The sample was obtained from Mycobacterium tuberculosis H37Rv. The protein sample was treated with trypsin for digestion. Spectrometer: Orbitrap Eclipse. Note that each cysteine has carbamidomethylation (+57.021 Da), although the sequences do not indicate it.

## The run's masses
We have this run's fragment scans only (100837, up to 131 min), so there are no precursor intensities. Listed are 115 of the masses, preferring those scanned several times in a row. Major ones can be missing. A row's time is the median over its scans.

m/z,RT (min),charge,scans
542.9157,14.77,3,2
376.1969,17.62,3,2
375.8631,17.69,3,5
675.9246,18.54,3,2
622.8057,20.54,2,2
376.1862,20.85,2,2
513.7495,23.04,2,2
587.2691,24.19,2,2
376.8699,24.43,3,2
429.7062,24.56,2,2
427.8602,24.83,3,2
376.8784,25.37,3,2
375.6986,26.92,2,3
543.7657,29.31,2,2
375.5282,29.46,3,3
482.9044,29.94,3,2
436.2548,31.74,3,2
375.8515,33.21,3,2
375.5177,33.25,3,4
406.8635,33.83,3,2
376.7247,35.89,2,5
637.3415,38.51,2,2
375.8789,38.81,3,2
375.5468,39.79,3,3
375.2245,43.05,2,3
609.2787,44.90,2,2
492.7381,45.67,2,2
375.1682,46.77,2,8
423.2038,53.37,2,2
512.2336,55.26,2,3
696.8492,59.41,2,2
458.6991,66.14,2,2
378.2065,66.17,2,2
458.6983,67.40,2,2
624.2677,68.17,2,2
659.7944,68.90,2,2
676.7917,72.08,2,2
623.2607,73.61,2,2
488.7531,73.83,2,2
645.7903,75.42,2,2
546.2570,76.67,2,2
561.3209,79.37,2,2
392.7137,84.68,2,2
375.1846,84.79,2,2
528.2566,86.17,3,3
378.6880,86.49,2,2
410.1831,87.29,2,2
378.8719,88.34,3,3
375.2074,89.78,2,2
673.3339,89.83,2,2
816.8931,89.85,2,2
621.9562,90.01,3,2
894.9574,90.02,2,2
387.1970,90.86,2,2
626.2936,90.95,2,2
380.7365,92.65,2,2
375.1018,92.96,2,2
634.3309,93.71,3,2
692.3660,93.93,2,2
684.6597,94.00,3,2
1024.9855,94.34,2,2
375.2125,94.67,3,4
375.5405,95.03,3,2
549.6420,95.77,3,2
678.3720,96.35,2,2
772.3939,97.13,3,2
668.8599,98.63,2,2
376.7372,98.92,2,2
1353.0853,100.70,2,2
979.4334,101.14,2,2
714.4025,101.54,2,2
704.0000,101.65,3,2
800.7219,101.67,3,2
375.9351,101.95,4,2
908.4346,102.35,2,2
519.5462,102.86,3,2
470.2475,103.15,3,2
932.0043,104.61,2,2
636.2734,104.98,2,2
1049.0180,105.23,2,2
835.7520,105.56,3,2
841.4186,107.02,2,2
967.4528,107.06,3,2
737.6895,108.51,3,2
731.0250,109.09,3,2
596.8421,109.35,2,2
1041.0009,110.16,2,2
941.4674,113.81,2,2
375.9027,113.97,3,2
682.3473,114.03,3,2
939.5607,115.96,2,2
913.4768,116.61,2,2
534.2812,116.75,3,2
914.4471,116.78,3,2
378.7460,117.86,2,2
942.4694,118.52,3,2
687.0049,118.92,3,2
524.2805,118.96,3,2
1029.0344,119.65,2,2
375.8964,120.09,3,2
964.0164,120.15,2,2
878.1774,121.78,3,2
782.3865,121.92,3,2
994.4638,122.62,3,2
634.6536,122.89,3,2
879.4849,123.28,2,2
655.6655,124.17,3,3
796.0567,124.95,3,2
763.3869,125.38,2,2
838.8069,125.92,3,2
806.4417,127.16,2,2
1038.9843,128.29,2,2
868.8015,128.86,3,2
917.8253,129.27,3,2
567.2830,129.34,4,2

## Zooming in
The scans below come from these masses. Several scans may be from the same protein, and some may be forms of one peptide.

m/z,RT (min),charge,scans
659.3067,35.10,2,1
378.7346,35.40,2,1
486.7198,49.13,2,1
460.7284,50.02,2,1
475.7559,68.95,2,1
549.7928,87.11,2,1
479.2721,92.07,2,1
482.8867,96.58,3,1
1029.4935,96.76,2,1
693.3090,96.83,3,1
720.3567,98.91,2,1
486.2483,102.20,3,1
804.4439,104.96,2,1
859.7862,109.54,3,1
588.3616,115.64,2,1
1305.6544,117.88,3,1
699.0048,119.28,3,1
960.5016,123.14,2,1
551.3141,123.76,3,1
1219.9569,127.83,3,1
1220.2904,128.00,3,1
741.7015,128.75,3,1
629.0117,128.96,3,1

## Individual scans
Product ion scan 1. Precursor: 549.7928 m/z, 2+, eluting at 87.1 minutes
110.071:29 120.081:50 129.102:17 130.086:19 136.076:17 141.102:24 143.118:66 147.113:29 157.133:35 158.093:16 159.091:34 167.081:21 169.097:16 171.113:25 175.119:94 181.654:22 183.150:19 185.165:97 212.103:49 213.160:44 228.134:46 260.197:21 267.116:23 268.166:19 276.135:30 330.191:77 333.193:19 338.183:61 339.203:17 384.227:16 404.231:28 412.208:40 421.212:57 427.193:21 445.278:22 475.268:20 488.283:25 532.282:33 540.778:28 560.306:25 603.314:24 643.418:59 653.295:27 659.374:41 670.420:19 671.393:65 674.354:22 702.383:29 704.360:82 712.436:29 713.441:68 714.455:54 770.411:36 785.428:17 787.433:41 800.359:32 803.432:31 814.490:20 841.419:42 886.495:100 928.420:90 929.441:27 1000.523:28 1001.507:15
Putative IDs:
1) PNTNPVAAWK with an M+1 precursor | 0.90
Protein: Carbonic anhydrase 2 (mtcA2, P9WPJ9)
Peaks accounted for: 129.102 = y1-H2O, 130.086 = y1-NH3, 147.113 = y1, 159.091 = immonium W, 212.103 = b2, 333.193 = y2, 404.231 = y3, 427.193 = b4, 475.268 = y4, 540.778 = precursor-NH3(2+), 671.393 = y6, 785.428 = y7, 1000.523 = y9
Apparently also in the isolation window: IVVQVDGQLK (2+, m/z 549.83): 213.160 = b2, 260.197 = y2, 445.278 = y4, 560.306 = y5, 659.374 = y6, 787.433 = y7, 886.495 = y8

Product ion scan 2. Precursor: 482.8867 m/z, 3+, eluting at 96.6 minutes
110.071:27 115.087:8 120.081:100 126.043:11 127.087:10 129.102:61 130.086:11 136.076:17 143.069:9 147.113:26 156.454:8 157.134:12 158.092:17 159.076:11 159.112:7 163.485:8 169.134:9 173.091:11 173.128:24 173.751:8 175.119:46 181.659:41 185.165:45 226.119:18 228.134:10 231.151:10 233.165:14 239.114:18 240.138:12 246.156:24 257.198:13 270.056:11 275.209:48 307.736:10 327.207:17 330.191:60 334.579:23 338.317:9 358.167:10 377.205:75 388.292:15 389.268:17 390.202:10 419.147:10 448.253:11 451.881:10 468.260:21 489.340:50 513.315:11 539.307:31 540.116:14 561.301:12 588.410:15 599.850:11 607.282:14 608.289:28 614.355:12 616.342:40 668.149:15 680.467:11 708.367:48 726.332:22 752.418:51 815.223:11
Putative IDs: no confident match

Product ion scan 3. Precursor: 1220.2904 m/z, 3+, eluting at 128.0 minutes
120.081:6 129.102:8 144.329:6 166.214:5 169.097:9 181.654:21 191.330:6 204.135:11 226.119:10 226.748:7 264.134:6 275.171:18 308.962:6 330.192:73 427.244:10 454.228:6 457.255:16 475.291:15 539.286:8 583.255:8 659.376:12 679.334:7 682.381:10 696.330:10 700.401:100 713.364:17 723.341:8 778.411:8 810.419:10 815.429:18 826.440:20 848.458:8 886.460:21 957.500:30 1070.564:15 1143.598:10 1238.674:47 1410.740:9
Putative IDs:
1) GAAGNTGALIFTSPTTLVVMTGDAGDPALAADPQSLAGK with an M+2 precursor | 0.90
Protein: Probable conserved lipoprotein LppZ (lppZ, I6Y293)
Peaks accounted for: 120.081 = immonium F, 129.102 = y1-H2O, 169.097 = internal PA, 204.135 = y2, 226.119 = internal PQ, 275.171 = y3, 475.291 = y5, 539.286 = internal PALAAD, 583.255 = b8-NH3, 682.381 = y7-H2O, 696.330 = b9-NH3, 700.401 = y7, 713.364 = b9, 815.429 = y8, 826.440 = b10, 886.460 = y9, 957.500 = y10, 1070.564 = y11, 1143.598 = b13-H2O, 1238.674 = y13, 1410.740 = y15

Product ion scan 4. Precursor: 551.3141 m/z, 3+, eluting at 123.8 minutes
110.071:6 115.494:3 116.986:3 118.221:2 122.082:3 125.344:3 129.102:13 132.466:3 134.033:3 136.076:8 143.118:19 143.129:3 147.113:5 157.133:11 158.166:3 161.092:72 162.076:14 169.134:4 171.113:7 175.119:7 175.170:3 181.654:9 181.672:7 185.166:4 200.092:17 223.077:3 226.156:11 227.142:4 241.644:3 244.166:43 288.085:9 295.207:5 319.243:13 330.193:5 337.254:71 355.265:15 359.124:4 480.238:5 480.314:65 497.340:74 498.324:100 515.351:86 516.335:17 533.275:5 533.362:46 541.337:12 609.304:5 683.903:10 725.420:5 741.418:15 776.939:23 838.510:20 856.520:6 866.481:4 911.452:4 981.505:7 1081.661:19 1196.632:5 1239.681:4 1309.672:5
Putative IDs:
1) VADGDIPKDILTGIPK | 0.99
Protein: Probable conserved lipoprotein LppZ (lppZ, I6Y293)
Peaks accounted for: 129.102 = y1-H2O, 143.118 = a2, 147.113 = y1, 171.113 = b2, 226.156 = y2-H2O, 227.142 = y2-NH3, 244.166 = y2, 541.337 = y10(2+), 683.903 = y13(2+), 741.418 = y14(2+), 776.939 = y15(2+), 838.510 = y8-H2O, 856.520 = y8, 911.452 = b9, 1081.661 = y10

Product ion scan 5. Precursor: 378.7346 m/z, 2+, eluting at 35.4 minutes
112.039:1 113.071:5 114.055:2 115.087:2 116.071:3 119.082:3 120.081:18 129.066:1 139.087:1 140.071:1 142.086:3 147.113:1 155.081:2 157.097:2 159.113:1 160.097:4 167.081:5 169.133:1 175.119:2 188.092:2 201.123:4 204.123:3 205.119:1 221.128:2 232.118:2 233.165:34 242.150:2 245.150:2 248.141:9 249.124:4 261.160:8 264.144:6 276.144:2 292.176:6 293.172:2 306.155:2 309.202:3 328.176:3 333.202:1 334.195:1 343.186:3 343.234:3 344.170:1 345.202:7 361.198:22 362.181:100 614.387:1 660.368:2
Putative IDs:
1) AAGLTPVK | 0.90
Protein: GTP 3',8-cyclase 2 (moaA2, P9WJS1)
Peaks accounted for: 115.087 = a2, 147.113 = y1, 343.234 = y3, 614.387 = y6

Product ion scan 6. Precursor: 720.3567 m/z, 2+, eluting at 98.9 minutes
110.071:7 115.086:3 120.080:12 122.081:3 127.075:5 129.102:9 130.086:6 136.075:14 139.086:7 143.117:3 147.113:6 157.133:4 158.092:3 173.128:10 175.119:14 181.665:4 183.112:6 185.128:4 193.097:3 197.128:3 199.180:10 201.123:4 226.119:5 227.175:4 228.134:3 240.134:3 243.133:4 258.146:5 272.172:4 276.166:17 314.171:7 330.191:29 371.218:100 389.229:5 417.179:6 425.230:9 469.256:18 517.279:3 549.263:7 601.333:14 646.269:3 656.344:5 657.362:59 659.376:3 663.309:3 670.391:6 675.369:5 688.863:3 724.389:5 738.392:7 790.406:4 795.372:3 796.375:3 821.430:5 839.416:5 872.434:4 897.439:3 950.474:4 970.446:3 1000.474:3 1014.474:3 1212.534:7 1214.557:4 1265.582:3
Putative IDs:
1) [-17.0265]-QSFAALDAAAQHAR | 0.70
2) ILNEMRDQYEK with an M+1 precursor | 0.15
3) other | 0.15
Protein: Probable hercynylcysteine sulfoxide lyase (egtE, O69668), if the peptide is right
Fragments explained for the first candidate: 110.071 = immonium H, 120.080 = immonium F, 158.092 = y1-NH3, 175.119 = y1, 417.179 = b4, 724.389 = y7, 839.416 = y8

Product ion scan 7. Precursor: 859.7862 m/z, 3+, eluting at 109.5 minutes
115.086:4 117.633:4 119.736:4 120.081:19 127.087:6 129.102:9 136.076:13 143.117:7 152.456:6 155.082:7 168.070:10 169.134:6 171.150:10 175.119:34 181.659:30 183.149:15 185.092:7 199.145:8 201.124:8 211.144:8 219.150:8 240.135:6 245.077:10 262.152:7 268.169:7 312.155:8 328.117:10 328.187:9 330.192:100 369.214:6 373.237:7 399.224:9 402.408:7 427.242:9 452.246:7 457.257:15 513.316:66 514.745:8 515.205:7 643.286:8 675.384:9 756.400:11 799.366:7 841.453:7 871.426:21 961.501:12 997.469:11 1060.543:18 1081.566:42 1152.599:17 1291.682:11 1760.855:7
Putative IDs:
1) VVEAVDEPSAITTLAPIDGADPAAVR | 0.90
Protein: Probable hercynylcysteine sulfoxide lyase (egtE, O69668)
Peaks accounted for: 171.150 = a2, 175.119 = y1, 199.145 = b2, 240.135 = internal PAA, 328.187 = b3, 369.214 = internal PSAI, 399.224 = b4, 513.316 = y5, 756.400 = y8, 871.426 = y9, 1081.566 = y11, 1152.599 = y12

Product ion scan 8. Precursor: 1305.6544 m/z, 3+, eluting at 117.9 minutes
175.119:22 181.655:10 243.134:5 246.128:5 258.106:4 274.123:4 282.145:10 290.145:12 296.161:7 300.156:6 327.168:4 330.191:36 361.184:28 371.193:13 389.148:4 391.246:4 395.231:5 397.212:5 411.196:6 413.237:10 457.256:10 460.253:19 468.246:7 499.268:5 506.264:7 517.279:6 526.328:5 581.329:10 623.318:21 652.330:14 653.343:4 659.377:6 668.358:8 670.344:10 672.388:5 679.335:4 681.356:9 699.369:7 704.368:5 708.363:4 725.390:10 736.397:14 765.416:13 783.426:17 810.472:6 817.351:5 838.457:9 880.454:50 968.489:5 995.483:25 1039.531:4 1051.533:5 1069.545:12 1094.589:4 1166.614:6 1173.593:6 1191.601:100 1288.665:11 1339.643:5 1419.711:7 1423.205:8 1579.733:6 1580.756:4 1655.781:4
Putative IDs:
1) IEQPTTIGQTPPTTALSGIGSGGGLCIDPVDGSLYVADR with an M+1 precursor | 0.99
Protein: Probable conserved lipoprotein LppZ (lppZ, I6Y293)
Peaks accounted for: 175.119 = y1, 243.134 = b2, 246.128 = internal LC-CO, 258.106 = internal EQ, 274.123 = internal LC, 282.145 = internal PTT-H2O, 290.145 = y2, 296.161 = internal TPP, 300.156 = internal PTT, 327.168 = internal QPT, 361.184 = y3, 371.193 = b3, 389.148 = internal CID, 397.212 = internal TPPT, 413.237 = internal PTTI, 460.253 = y4, 468.246 = b4, 581.329 = internal PPTTAL, 623.318 = y5, 652.330 = b6-H2O, 670.344 = b6, 736.397 = y6, 765.416 = b7-H2O, 783.426 = b7, 880.454 = y8, 968.489 = b9, 995.483 = y9, 1051.533 = b10-H2O, 1069.545 = b10, 1166.614 = b11, 1173.593 = y11-H2O, 1191.601 = y11, 1419.711 = y13, 1423.205 = y29(2+), 1579.733 = y14

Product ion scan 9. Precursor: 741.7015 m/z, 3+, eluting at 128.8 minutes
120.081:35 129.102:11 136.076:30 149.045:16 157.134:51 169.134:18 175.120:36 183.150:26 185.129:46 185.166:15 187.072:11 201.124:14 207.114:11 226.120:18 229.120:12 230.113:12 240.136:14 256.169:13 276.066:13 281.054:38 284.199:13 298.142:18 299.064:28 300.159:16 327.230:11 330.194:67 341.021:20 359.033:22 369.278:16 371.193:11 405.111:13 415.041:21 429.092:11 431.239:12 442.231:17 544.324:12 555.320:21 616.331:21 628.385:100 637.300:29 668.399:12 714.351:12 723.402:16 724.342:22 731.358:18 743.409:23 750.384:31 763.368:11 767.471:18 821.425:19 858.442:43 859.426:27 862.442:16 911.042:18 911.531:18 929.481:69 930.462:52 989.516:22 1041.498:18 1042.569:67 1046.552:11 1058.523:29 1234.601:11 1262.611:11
Putative IDs:
1) KEGFEATVVTDGPAALAEFDR | 0.90
Protein: Sensory transduction protein RegX3 (regX3, P9WGL9)
Peaks accounted for: 120.081 = immonium F, 175.120 = y1, 240.136 = b2-H2O, 298.142 = b3-NH3, 637.300 = y5, 750.384 = y6, 763.368 = b7, 821.425 = y7, 862.442 = b8, 989.516 = y9, 1046.552 = y10, 1234.601 = b12, 1262.611 = y12

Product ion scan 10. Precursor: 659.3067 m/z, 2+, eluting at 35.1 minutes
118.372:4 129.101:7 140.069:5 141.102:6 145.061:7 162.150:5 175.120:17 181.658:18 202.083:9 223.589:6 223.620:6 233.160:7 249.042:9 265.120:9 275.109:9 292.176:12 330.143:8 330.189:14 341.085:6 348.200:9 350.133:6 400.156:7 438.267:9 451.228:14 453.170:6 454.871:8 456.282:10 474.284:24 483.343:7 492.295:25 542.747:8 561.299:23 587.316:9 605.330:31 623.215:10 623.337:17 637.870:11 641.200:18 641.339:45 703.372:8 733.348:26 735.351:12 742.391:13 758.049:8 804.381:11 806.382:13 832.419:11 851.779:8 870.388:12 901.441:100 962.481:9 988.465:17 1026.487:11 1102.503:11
Putative IDs:
1) SGANSPAGDSLADR | 0.99
Protein: Probable hercynylcysteine sulfoxide lyase (egtE, O69668)
Peaks accounted for: 145.061 = b2, 175.120 = y1, 330.143 = b4, 451.228 = y9(2+), 542.747 = y11-H2O(2+), 561.299 = y5, 733.348 = y7, 804.381 = y8, 901.441 = y9, 988.465 = y10, 1102.503 = y11

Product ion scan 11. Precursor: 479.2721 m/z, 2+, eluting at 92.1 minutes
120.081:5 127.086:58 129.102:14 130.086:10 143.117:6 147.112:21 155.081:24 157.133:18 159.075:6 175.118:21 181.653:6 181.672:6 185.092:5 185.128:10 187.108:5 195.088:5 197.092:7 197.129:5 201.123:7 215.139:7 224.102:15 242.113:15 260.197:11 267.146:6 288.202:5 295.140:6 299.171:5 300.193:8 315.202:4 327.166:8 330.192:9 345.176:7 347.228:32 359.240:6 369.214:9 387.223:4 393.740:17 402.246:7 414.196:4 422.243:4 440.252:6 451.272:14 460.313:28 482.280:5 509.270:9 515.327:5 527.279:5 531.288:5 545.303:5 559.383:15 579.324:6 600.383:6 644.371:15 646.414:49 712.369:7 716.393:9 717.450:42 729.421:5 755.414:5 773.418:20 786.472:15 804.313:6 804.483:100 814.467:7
Putative IDs:
1) LAELGDIAR | 0.90
Protein: Probable hercynylcysteine sulfoxide lyase (egtE, O69668)
Peaks accounted for: 157.133 = a2, 175.118 = y1, 185.128 = b2, 359.240 = y3, 531.288 = y5, 644.371 = y6, 773.418 = y7
Apparently also in the isolation window: GPSASVLSLK (2+, m/z 479.78): 147.112 = y1, 155.081 = b2, 242.113 = b3, 260.197 = y2, 347.228 = y3, 460.313 = y4, 559.383 = y5, 646.414 = y6, 717.450 = y7, 804.483 = y8

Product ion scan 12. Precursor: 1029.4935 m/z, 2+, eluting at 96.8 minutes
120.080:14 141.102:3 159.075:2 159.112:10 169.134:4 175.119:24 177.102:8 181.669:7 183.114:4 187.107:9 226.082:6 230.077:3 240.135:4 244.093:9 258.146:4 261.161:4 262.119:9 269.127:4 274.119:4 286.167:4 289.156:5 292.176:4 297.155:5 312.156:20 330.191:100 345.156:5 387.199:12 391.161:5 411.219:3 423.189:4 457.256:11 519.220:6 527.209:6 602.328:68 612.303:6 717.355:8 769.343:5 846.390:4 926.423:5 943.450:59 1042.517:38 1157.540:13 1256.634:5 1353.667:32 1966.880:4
Putative IDs:
1) SVAGFNEPVDVPEDGGALER | 0.99
Protein: Conserved protein (Rv3773c, P72040)
Peaks accounted for: 120.080 = immonium F, 159.112 = a2, 175.119 = y1, 187.107 = b2, 226.082 = internal NE-H2O, 230.077 = internal DGG, 240.135 = b3-H2O, 244.093 = internal NE, 258.146 = b3, 262.119 = internal FN, 297.155 = b4-H2O, 312.156 = internal PVD, 391.161 = internal FNE, 527.209 = internal PEDGGA, 602.328 = y6, 717.355 = y7, 846.390 = y8, 926.423 = y9-NH3, 943.450 = y9, 1042.517 = y10, 1157.540 = y11, 1256.634 = y12, 1353.667 = y13

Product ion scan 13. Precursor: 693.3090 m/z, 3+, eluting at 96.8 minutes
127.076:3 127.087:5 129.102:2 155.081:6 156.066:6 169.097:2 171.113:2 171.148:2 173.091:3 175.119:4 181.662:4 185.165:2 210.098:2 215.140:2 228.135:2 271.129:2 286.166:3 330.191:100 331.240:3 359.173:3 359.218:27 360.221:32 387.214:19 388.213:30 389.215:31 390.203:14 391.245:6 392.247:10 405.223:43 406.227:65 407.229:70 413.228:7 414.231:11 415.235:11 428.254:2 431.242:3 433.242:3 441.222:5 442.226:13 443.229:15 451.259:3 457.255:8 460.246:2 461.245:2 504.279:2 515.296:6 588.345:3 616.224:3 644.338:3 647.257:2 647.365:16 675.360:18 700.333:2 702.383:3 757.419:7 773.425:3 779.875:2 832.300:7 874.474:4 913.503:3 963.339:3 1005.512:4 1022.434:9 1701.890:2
Putative IDs:
1) RGGDDDSEMSDGVLESGPVR | 0.90
Protein: Sensory transduction protein RegX3 (regX3, P9WGL9)
Peaks accounted for: 127.076 = b3-H2O(2+), 175.119 = y1, 428.254 = y4, 457.255 = y9(2+), 515.296 = y5, 616.224 = b6, 644.338 = y6, 757.419 = y7, 832.300 = b8, 913.503 = y9, 963.339 = b9

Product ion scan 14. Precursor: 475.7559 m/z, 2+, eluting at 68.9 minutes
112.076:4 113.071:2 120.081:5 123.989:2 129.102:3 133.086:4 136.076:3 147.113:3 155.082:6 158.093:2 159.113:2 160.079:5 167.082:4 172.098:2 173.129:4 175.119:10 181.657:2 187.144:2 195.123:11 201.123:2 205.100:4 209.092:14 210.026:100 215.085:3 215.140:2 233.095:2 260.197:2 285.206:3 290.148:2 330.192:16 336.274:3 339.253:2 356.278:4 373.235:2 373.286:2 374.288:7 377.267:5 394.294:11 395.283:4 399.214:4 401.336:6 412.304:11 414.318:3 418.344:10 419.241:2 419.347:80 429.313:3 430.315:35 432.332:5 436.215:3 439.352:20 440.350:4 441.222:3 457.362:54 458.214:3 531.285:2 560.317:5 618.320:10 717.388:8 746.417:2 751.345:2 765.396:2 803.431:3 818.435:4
Putative IDs:
1) FGSVASVQR | 0.85
2) other | 0.15
Protein: TIGR04338 family metallohydrolase (Rv0185, O07429)
Peaks accounted for: 120.081 = immonium F, 158.093 = y1-NH3, 175.119 = y1, 205.100 = b2, 330.192 = y6(2+), 560.317 = y5, 746.417 = y7, 803.431 = y8

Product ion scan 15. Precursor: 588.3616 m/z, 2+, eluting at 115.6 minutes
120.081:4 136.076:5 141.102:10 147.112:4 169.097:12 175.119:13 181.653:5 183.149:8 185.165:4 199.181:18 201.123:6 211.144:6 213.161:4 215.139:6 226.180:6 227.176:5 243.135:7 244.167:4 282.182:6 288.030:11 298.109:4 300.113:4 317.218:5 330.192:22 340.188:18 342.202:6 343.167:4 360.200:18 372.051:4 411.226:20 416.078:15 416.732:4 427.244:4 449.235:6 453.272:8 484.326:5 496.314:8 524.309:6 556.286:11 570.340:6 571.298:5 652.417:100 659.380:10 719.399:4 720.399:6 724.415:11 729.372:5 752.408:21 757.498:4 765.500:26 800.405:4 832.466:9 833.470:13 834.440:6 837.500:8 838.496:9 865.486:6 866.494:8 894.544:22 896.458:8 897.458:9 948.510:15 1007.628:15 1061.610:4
Putative IDs:
1) APLELPAPVLR | 0.99
Protein: Probable hercynylcysteine sulfoxide lyase (egtE, O69668)
Peaks accounted for: 141.102 = a2, 169.097 = b2, 175.119 = y1, 282.182 = b3, 340.188 = internal PLE, 411.226 = b4, 453.272 = internal PLEL, 484.326 = y4, 496.314 = a5, 524.309 = b5, 652.417 = y6, 765.500 = y7, 894.544 = y8, 1007.628 = y9

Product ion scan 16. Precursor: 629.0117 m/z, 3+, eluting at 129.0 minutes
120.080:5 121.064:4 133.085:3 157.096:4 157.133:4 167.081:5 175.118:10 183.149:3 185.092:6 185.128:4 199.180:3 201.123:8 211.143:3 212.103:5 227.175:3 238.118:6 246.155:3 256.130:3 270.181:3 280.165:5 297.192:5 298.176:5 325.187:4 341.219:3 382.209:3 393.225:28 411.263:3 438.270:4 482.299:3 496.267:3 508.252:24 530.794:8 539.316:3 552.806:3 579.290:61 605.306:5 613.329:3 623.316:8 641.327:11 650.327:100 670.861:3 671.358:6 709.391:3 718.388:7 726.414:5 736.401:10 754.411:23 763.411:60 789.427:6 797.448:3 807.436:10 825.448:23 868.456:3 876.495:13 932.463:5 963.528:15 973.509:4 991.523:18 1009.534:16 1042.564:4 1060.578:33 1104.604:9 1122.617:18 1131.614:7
Putative IDs:
1) AGSTGGPLIAPSILAADFAR | 0.99
Protein: Ribulose-phosphate 3-epimerase (rpe, P9WI51)
Peaks accounted for: 120.080 = immonium F, 157.096 = internal PS-CO, 157.133 = internal IA-CO, 167.081 = internal PS-H2O, 175.118 = y1, 183.149 = internal PL-CO, 185.092 = internal PS, 185.128 = internal IA, 199.180 = internal LI-CO, 201.123 = internal SI, 211.143 = internal PL, 212.103 = internal GGP, 227.175 = internal LI, 238.118 = internal APS-H2O, 246.155 = y2, 256.130 = internal APS, 280.165 = internal PSI-H2O, 298.176 = internal PSI, 325.187 = internal GGPL, 382.209 = y7(2+), 393.225 = y3, 411.263 = internal PSIL, 482.299 = internal PSILA, 508.252 = y4, 530.794 = y10(2+), 579.290 = y5, 613.329 = a8, 623.316 = b8-H2O, 641.327 = b8, 650.327 = y6, 726.414 = a9, 736.401 = b9-H2O, 754.411 = b9, 763.411 = y7, 797.448 = a10, 807.436 = b10-H2O, 825.448 = b10, 876.495 = y8, 963.528 = y9, 991.523 = b12-H2O, 1009.534 = b12, 1042.564 = y10-H2O, 1060.578 = y10, 1104.604 = b13-H2O, 1122.617 = b13, 1131.614 = y11

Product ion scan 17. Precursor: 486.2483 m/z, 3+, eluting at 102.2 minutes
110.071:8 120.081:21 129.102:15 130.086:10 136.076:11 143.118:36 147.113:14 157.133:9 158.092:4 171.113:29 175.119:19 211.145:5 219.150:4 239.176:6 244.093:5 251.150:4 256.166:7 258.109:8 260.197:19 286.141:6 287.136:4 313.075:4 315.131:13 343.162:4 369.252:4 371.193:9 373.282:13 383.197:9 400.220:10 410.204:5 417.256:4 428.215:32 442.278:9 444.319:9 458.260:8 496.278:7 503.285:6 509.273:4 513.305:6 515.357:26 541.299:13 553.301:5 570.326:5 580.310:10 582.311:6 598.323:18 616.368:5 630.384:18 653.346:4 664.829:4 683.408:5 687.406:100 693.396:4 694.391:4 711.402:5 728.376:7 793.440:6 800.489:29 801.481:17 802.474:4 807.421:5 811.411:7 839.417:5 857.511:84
Putative IDs:
1) QSFAALDAAAQHAR | 0.90
Protein: Probable hercynylcysteine sulfoxide lyase (egtE, O69668)
Peaks accounted for: 110.071 = immonium H, 120.081 = immonium F, 158.092 = y1-NH3, 175.119 = y1, 582.311 = y5, 653.346 = y6, 664.829 = y13(2+), 839.417 = y8
Apparently also in the isolation window: LGLGDAALIK (2+, m/z 485.80): 147.113 = y1, 171.113 = b2, 260.197 = y2, 373.282 = y3, 444.319 = y4, 515.357 = y5, 598.323 = b7, 630.384 = y6, 687.406 = y7, 711.402 = b8, 800.489 = y8, 857.511 = y9

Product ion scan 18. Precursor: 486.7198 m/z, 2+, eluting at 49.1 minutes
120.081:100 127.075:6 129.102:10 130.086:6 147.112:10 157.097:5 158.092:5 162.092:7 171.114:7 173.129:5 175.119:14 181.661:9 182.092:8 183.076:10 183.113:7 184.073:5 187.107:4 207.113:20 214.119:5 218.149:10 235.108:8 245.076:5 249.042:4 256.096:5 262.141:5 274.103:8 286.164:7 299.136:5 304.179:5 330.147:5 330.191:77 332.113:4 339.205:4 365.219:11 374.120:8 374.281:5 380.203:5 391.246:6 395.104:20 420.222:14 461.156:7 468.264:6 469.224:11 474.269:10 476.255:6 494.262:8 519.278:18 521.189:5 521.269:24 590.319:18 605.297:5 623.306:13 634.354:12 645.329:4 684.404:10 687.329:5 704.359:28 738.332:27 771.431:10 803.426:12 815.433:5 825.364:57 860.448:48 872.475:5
Putative IDs:
1) FSDEEFAK | 0.99
Protein: Cholesterol oxidase (choD, P9WMV9)
Peaks accounted for: 120.081 = immonium F, 129.102 = y1-H2O, 130.086 = y1-NH3, 147.112 = y1, 207.113 = a2, 218.149 = y2, 235.108 = b2, 365.219 = y3, 374.120 = internal DEE, 461.156 = internal SDEE, 476.255 = y4-H2O, 494.262 = y4, 521.189 = internal DEEF, 605.297 = y5-H2O, 623.306 = y5, 738.332 = y6, 825.364 = y7
Apparently also in the isolation window: IGVNAGSLDK (2+, m/z 487.27): 171.114 = b2, 262.141 = y2, 519.278 = y5, 590.319 = y6, 704.359 = y7, 803.426 = y8, 860.448 = y9

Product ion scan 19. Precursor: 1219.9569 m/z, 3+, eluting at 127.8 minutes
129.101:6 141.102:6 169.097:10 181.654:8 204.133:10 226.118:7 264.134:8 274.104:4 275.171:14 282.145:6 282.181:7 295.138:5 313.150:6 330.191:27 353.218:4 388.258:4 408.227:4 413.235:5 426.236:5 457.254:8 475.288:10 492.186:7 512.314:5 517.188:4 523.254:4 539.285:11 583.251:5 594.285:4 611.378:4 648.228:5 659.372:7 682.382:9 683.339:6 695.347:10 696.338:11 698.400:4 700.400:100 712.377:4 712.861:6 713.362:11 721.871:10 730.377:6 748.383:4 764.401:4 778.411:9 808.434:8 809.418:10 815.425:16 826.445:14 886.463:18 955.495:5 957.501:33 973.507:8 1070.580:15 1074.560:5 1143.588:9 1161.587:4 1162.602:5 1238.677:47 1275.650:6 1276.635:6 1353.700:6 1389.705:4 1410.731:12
Putative IDs:
1) GAAGNTGALIFTSPTTLVVMTGDAGDPALAADPQSLAGK with an M+1 precursor | 0.90
Protein: Probable conserved lipoprotein LppZ (lppZ, I6Y293)
Peaks accounted for: 129.101 = y1-H2O, 141.102 = internal PA-CO, 169.097 = internal PA, 204.133 = y2, 226.118 = internal PQ, 274.104 = internal TGD, 275.171 = y3, 282.181 = internal PAL, 295.138 = internal PQS-H2O, 313.150 = internal PQS, 353.218 = internal PALA, 388.258 = y4, 426.236 = internal PQSL, 475.288 = y5, 539.285 = internal PALAAD, 583.251 = b8-NH3, 611.378 = internal PTTLVV, 682.382 = y7-H2O, 695.347 = b9-H2O, 696.338 = b9-NH3, 700.400 = y7, 713.362 = b9, 808.434 = b10-H2O, 809.418 = b10-NH3, 815.425 = y8, 826.445 = b10, 886.463 = y9, 955.495 = b11-H2O, 957.501 = y10, 973.507 = b11, 1070.580 = y11, 1074.560 = b12, 1143.588 = b13-H2O, 1161.587 = b13, 1238.677 = y13, 1353.700 = y14, 1410.731 = y15

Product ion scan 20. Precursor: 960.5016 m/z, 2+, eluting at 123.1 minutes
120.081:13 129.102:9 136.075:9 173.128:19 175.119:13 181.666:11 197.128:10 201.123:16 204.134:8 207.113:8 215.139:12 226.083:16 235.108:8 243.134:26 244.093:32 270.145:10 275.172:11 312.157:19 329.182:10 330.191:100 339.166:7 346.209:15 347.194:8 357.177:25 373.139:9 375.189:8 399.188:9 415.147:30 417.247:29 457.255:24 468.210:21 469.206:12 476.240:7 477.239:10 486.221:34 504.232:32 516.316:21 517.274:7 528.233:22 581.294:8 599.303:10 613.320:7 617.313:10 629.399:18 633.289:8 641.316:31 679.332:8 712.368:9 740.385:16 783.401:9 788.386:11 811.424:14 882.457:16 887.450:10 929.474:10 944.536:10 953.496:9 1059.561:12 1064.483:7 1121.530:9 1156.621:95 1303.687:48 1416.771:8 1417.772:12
Putative IDs:
1) SSSIEIFPDSDILVAAAGK | 0.99
Protein: 6-phosphogluconolactonase (pgl, P9WQP5)
Peaks accounted for: 120.081 = immonium F, 129.102 = y1-H2O, 173.128 = internal SI-CO, 201.123 = internal SI, 204.134 = y2, 215.139 = internal IE-CO, 243.134 = internal IE, 244.093 = b3-H2O, 275.172 = y3, 329.182 = y4-NH3, 346.209 = y4, 347.194 = a4, 357.177 = b4-H2O, 375.189 = b4, 415.147 = internal PDSD, 417.247 = y5, 486.221 = b5-H2O, 504.232 = b5, 516.316 = y6, 528.233 = internal PDSDI, 599.303 = b6-H2O, 617.313 = b6, 629.399 = y7, 641.316 = internal PDSDIL, 944.536 = y10, 1059.561 = y11, 1156.621 = y12, 1303.687 = y13, 1416.771 = y14, 1417.772 = y14 isotope

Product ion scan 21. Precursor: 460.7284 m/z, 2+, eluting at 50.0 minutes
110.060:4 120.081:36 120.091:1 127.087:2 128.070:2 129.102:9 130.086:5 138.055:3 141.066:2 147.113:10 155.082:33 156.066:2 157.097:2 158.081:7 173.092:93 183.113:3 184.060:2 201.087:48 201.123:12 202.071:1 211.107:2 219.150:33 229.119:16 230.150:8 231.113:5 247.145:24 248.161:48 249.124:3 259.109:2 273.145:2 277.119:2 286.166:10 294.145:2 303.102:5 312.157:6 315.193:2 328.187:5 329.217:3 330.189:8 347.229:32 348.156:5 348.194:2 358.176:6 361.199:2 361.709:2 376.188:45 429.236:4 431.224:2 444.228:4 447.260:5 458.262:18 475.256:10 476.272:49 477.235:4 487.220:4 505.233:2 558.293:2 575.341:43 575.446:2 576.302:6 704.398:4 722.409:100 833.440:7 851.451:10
Putative IDs: unknown

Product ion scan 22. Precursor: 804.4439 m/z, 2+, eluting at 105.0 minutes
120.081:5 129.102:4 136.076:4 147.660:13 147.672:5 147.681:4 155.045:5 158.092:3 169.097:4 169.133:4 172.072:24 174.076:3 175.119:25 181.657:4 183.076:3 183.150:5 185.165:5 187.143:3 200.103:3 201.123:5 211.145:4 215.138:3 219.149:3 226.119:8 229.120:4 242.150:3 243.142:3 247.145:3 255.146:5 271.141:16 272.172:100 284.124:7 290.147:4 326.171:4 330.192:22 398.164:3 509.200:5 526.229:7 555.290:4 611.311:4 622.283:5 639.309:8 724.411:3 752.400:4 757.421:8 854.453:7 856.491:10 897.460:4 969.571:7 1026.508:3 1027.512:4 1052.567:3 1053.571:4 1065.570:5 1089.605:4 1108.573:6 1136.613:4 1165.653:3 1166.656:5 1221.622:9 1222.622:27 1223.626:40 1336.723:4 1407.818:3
Putative IDs:
1) LPADNQIVSLVADPR | 0.90
Protein: Precorrin-8X methylmutase (cobH, P9WP87)
Peaks accounted for: 158.092 = y1-NH3, 175.119 = y1, 183.150 = a2, 211.145 = b2, 255.146 = y2-NH3, 272.172 = y2, 284.124 = internal PAD, 398.164 = internal PADN, 526.229 = internal PADNQ, 611.311 = a6, 622.283 = b6-NH3, 639.309 = b6, 752.400 = b7, 757.421 = y7, 856.491 = y8, 969.571 = y9, 1336.723 = b13

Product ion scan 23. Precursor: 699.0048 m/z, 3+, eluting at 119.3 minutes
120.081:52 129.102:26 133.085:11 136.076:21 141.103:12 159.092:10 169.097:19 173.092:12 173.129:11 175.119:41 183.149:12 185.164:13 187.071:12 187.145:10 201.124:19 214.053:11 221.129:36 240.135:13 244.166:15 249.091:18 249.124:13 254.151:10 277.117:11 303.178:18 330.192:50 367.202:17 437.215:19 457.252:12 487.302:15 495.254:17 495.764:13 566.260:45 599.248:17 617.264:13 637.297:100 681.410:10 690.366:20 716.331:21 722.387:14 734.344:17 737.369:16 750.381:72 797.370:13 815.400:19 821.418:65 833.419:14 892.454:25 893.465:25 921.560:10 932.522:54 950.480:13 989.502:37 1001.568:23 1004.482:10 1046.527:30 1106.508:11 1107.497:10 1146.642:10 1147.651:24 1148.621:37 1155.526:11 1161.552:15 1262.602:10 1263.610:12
Relative to scan 9, this peptide measures about 128.09 Da lighter. The peaks in common include scan 9's y1, y5, y6, y7, y9 and y12. Moved by the same mass: scan 9's b8 to 734.344 (b7 here), b12 to 1106.508 (b11 here).
Putative IDs:
1) EGFEATVVTDGPAALAEFDR | 0.99
Protein: Sensory transduction protein RegX3 (regX3, P9WGL9)
Peaks accounted for: 120.081 = immonium F, 141.103 = internal PA-CO, 169.097 = internal PA, 173.092 = internal AT, 173.129 = internal TV-CO, 175.119 = y1, 187.071 = b2, 201.124 = internal TV, 240.135 = internal PAA, 249.124 = internal FE-CO, 277.117 = internal FE, 437.215 = y3, 495.254 = y9(2+), 566.260 = y4, 617.264 = b6-H2O, 637.297 = y5, 716.331 = b7-H2O, 734.344 = b7, 750.381 = y6, 815.400 = b8-H2O, 821.418 = y7, 833.419 = b8, 892.454 = y8, 893.465 = y8 isotope, 989.502 = y9, 1046.527 = y10, 1106.508 = b11, 1161.552 = y11, 1262.602 = y12, 1263.610 = y12 isotope

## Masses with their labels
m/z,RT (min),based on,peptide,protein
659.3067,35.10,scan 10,SGANSPAGDSLADR,egtE
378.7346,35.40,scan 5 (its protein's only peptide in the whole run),AAGLTPVK,moaA2 (rests on one peptide)
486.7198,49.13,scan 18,FSDEEFAK,choD
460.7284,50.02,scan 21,not assigned,-
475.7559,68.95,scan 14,FGSVASVQR,TIGR04338 family metallohydrolase (O07429)
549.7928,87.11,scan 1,PNTNPVAAWK with an M+1 precursor,mtcA2
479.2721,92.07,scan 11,LAELGDIAR,egtE
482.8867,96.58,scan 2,not assigned,-
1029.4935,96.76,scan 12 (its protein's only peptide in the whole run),SVAGFNEPVDVPEDGGALER,Conserved protein (P72040) (rests on one peptide)
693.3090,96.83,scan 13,RGGDDDSEMSDGVLESGPVR,regX3
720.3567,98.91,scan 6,[-17.0265]-QSFAALDAAAQHAR (uncertain),"egtE, if the peptide is right"
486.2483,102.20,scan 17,QSFAALDAAAQHAR,egtE
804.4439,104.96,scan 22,LPADNQIVSLVADPR,cobH
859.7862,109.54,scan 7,VVEAVDEPSAITTLAPIDGADPAAVR,egtE
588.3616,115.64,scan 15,APLELPAPVLR,egtE
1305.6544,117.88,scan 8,IEQPTTIGQTPPTTALSGIGSGGGLCIDPVDGSLYVADR with an M+1 precursor,lppZ
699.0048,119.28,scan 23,EGFEATVVTDGPAALAEFDR,regX3
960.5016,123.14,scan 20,SSSIEIFPDSDILVAAAGK,pgl
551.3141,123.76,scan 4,VADGDIPKDILTGIPK,lppZ
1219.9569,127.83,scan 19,GAAGNTGALIFTSPTTLVVMTGDAGDPALAADPQSLAGK with an M+1 precursor,lppZ
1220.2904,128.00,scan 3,GAAGNTGALIFTSPTTLVVMTGDAGDPALAADPQSLAGK with an M+2 precursor,lppZ
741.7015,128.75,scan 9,KEGFEATVVTDGPAALAEFDR,regX3
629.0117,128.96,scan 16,AGSTGGPLIAPSILAADFAR,rpe

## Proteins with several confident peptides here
- Scans 3, 4, 8 and 19: 3 peptides of Probable conserved lipoprotein LppZ (lppZ, I6Y293). These scans cover residues 154-208 and 212-250 of its 373 residues.
- Scans 7, 10, 11, 15 and 17: 5 peptides of Probable hercynylcysteine sulfoxide lyase (egtE, O69668). These scans cover residues 4-17, 38-51, 287-295, 306-331 and 350-360 of its 390 residues. Scan 6 may belong here too.
- Scans 9, 13 and 23: 3 peptides of Sensory transduction protein RegX3 (regX3, P9WGL9). These scans cover residues 23-43 and 118-137 of its 227 residues.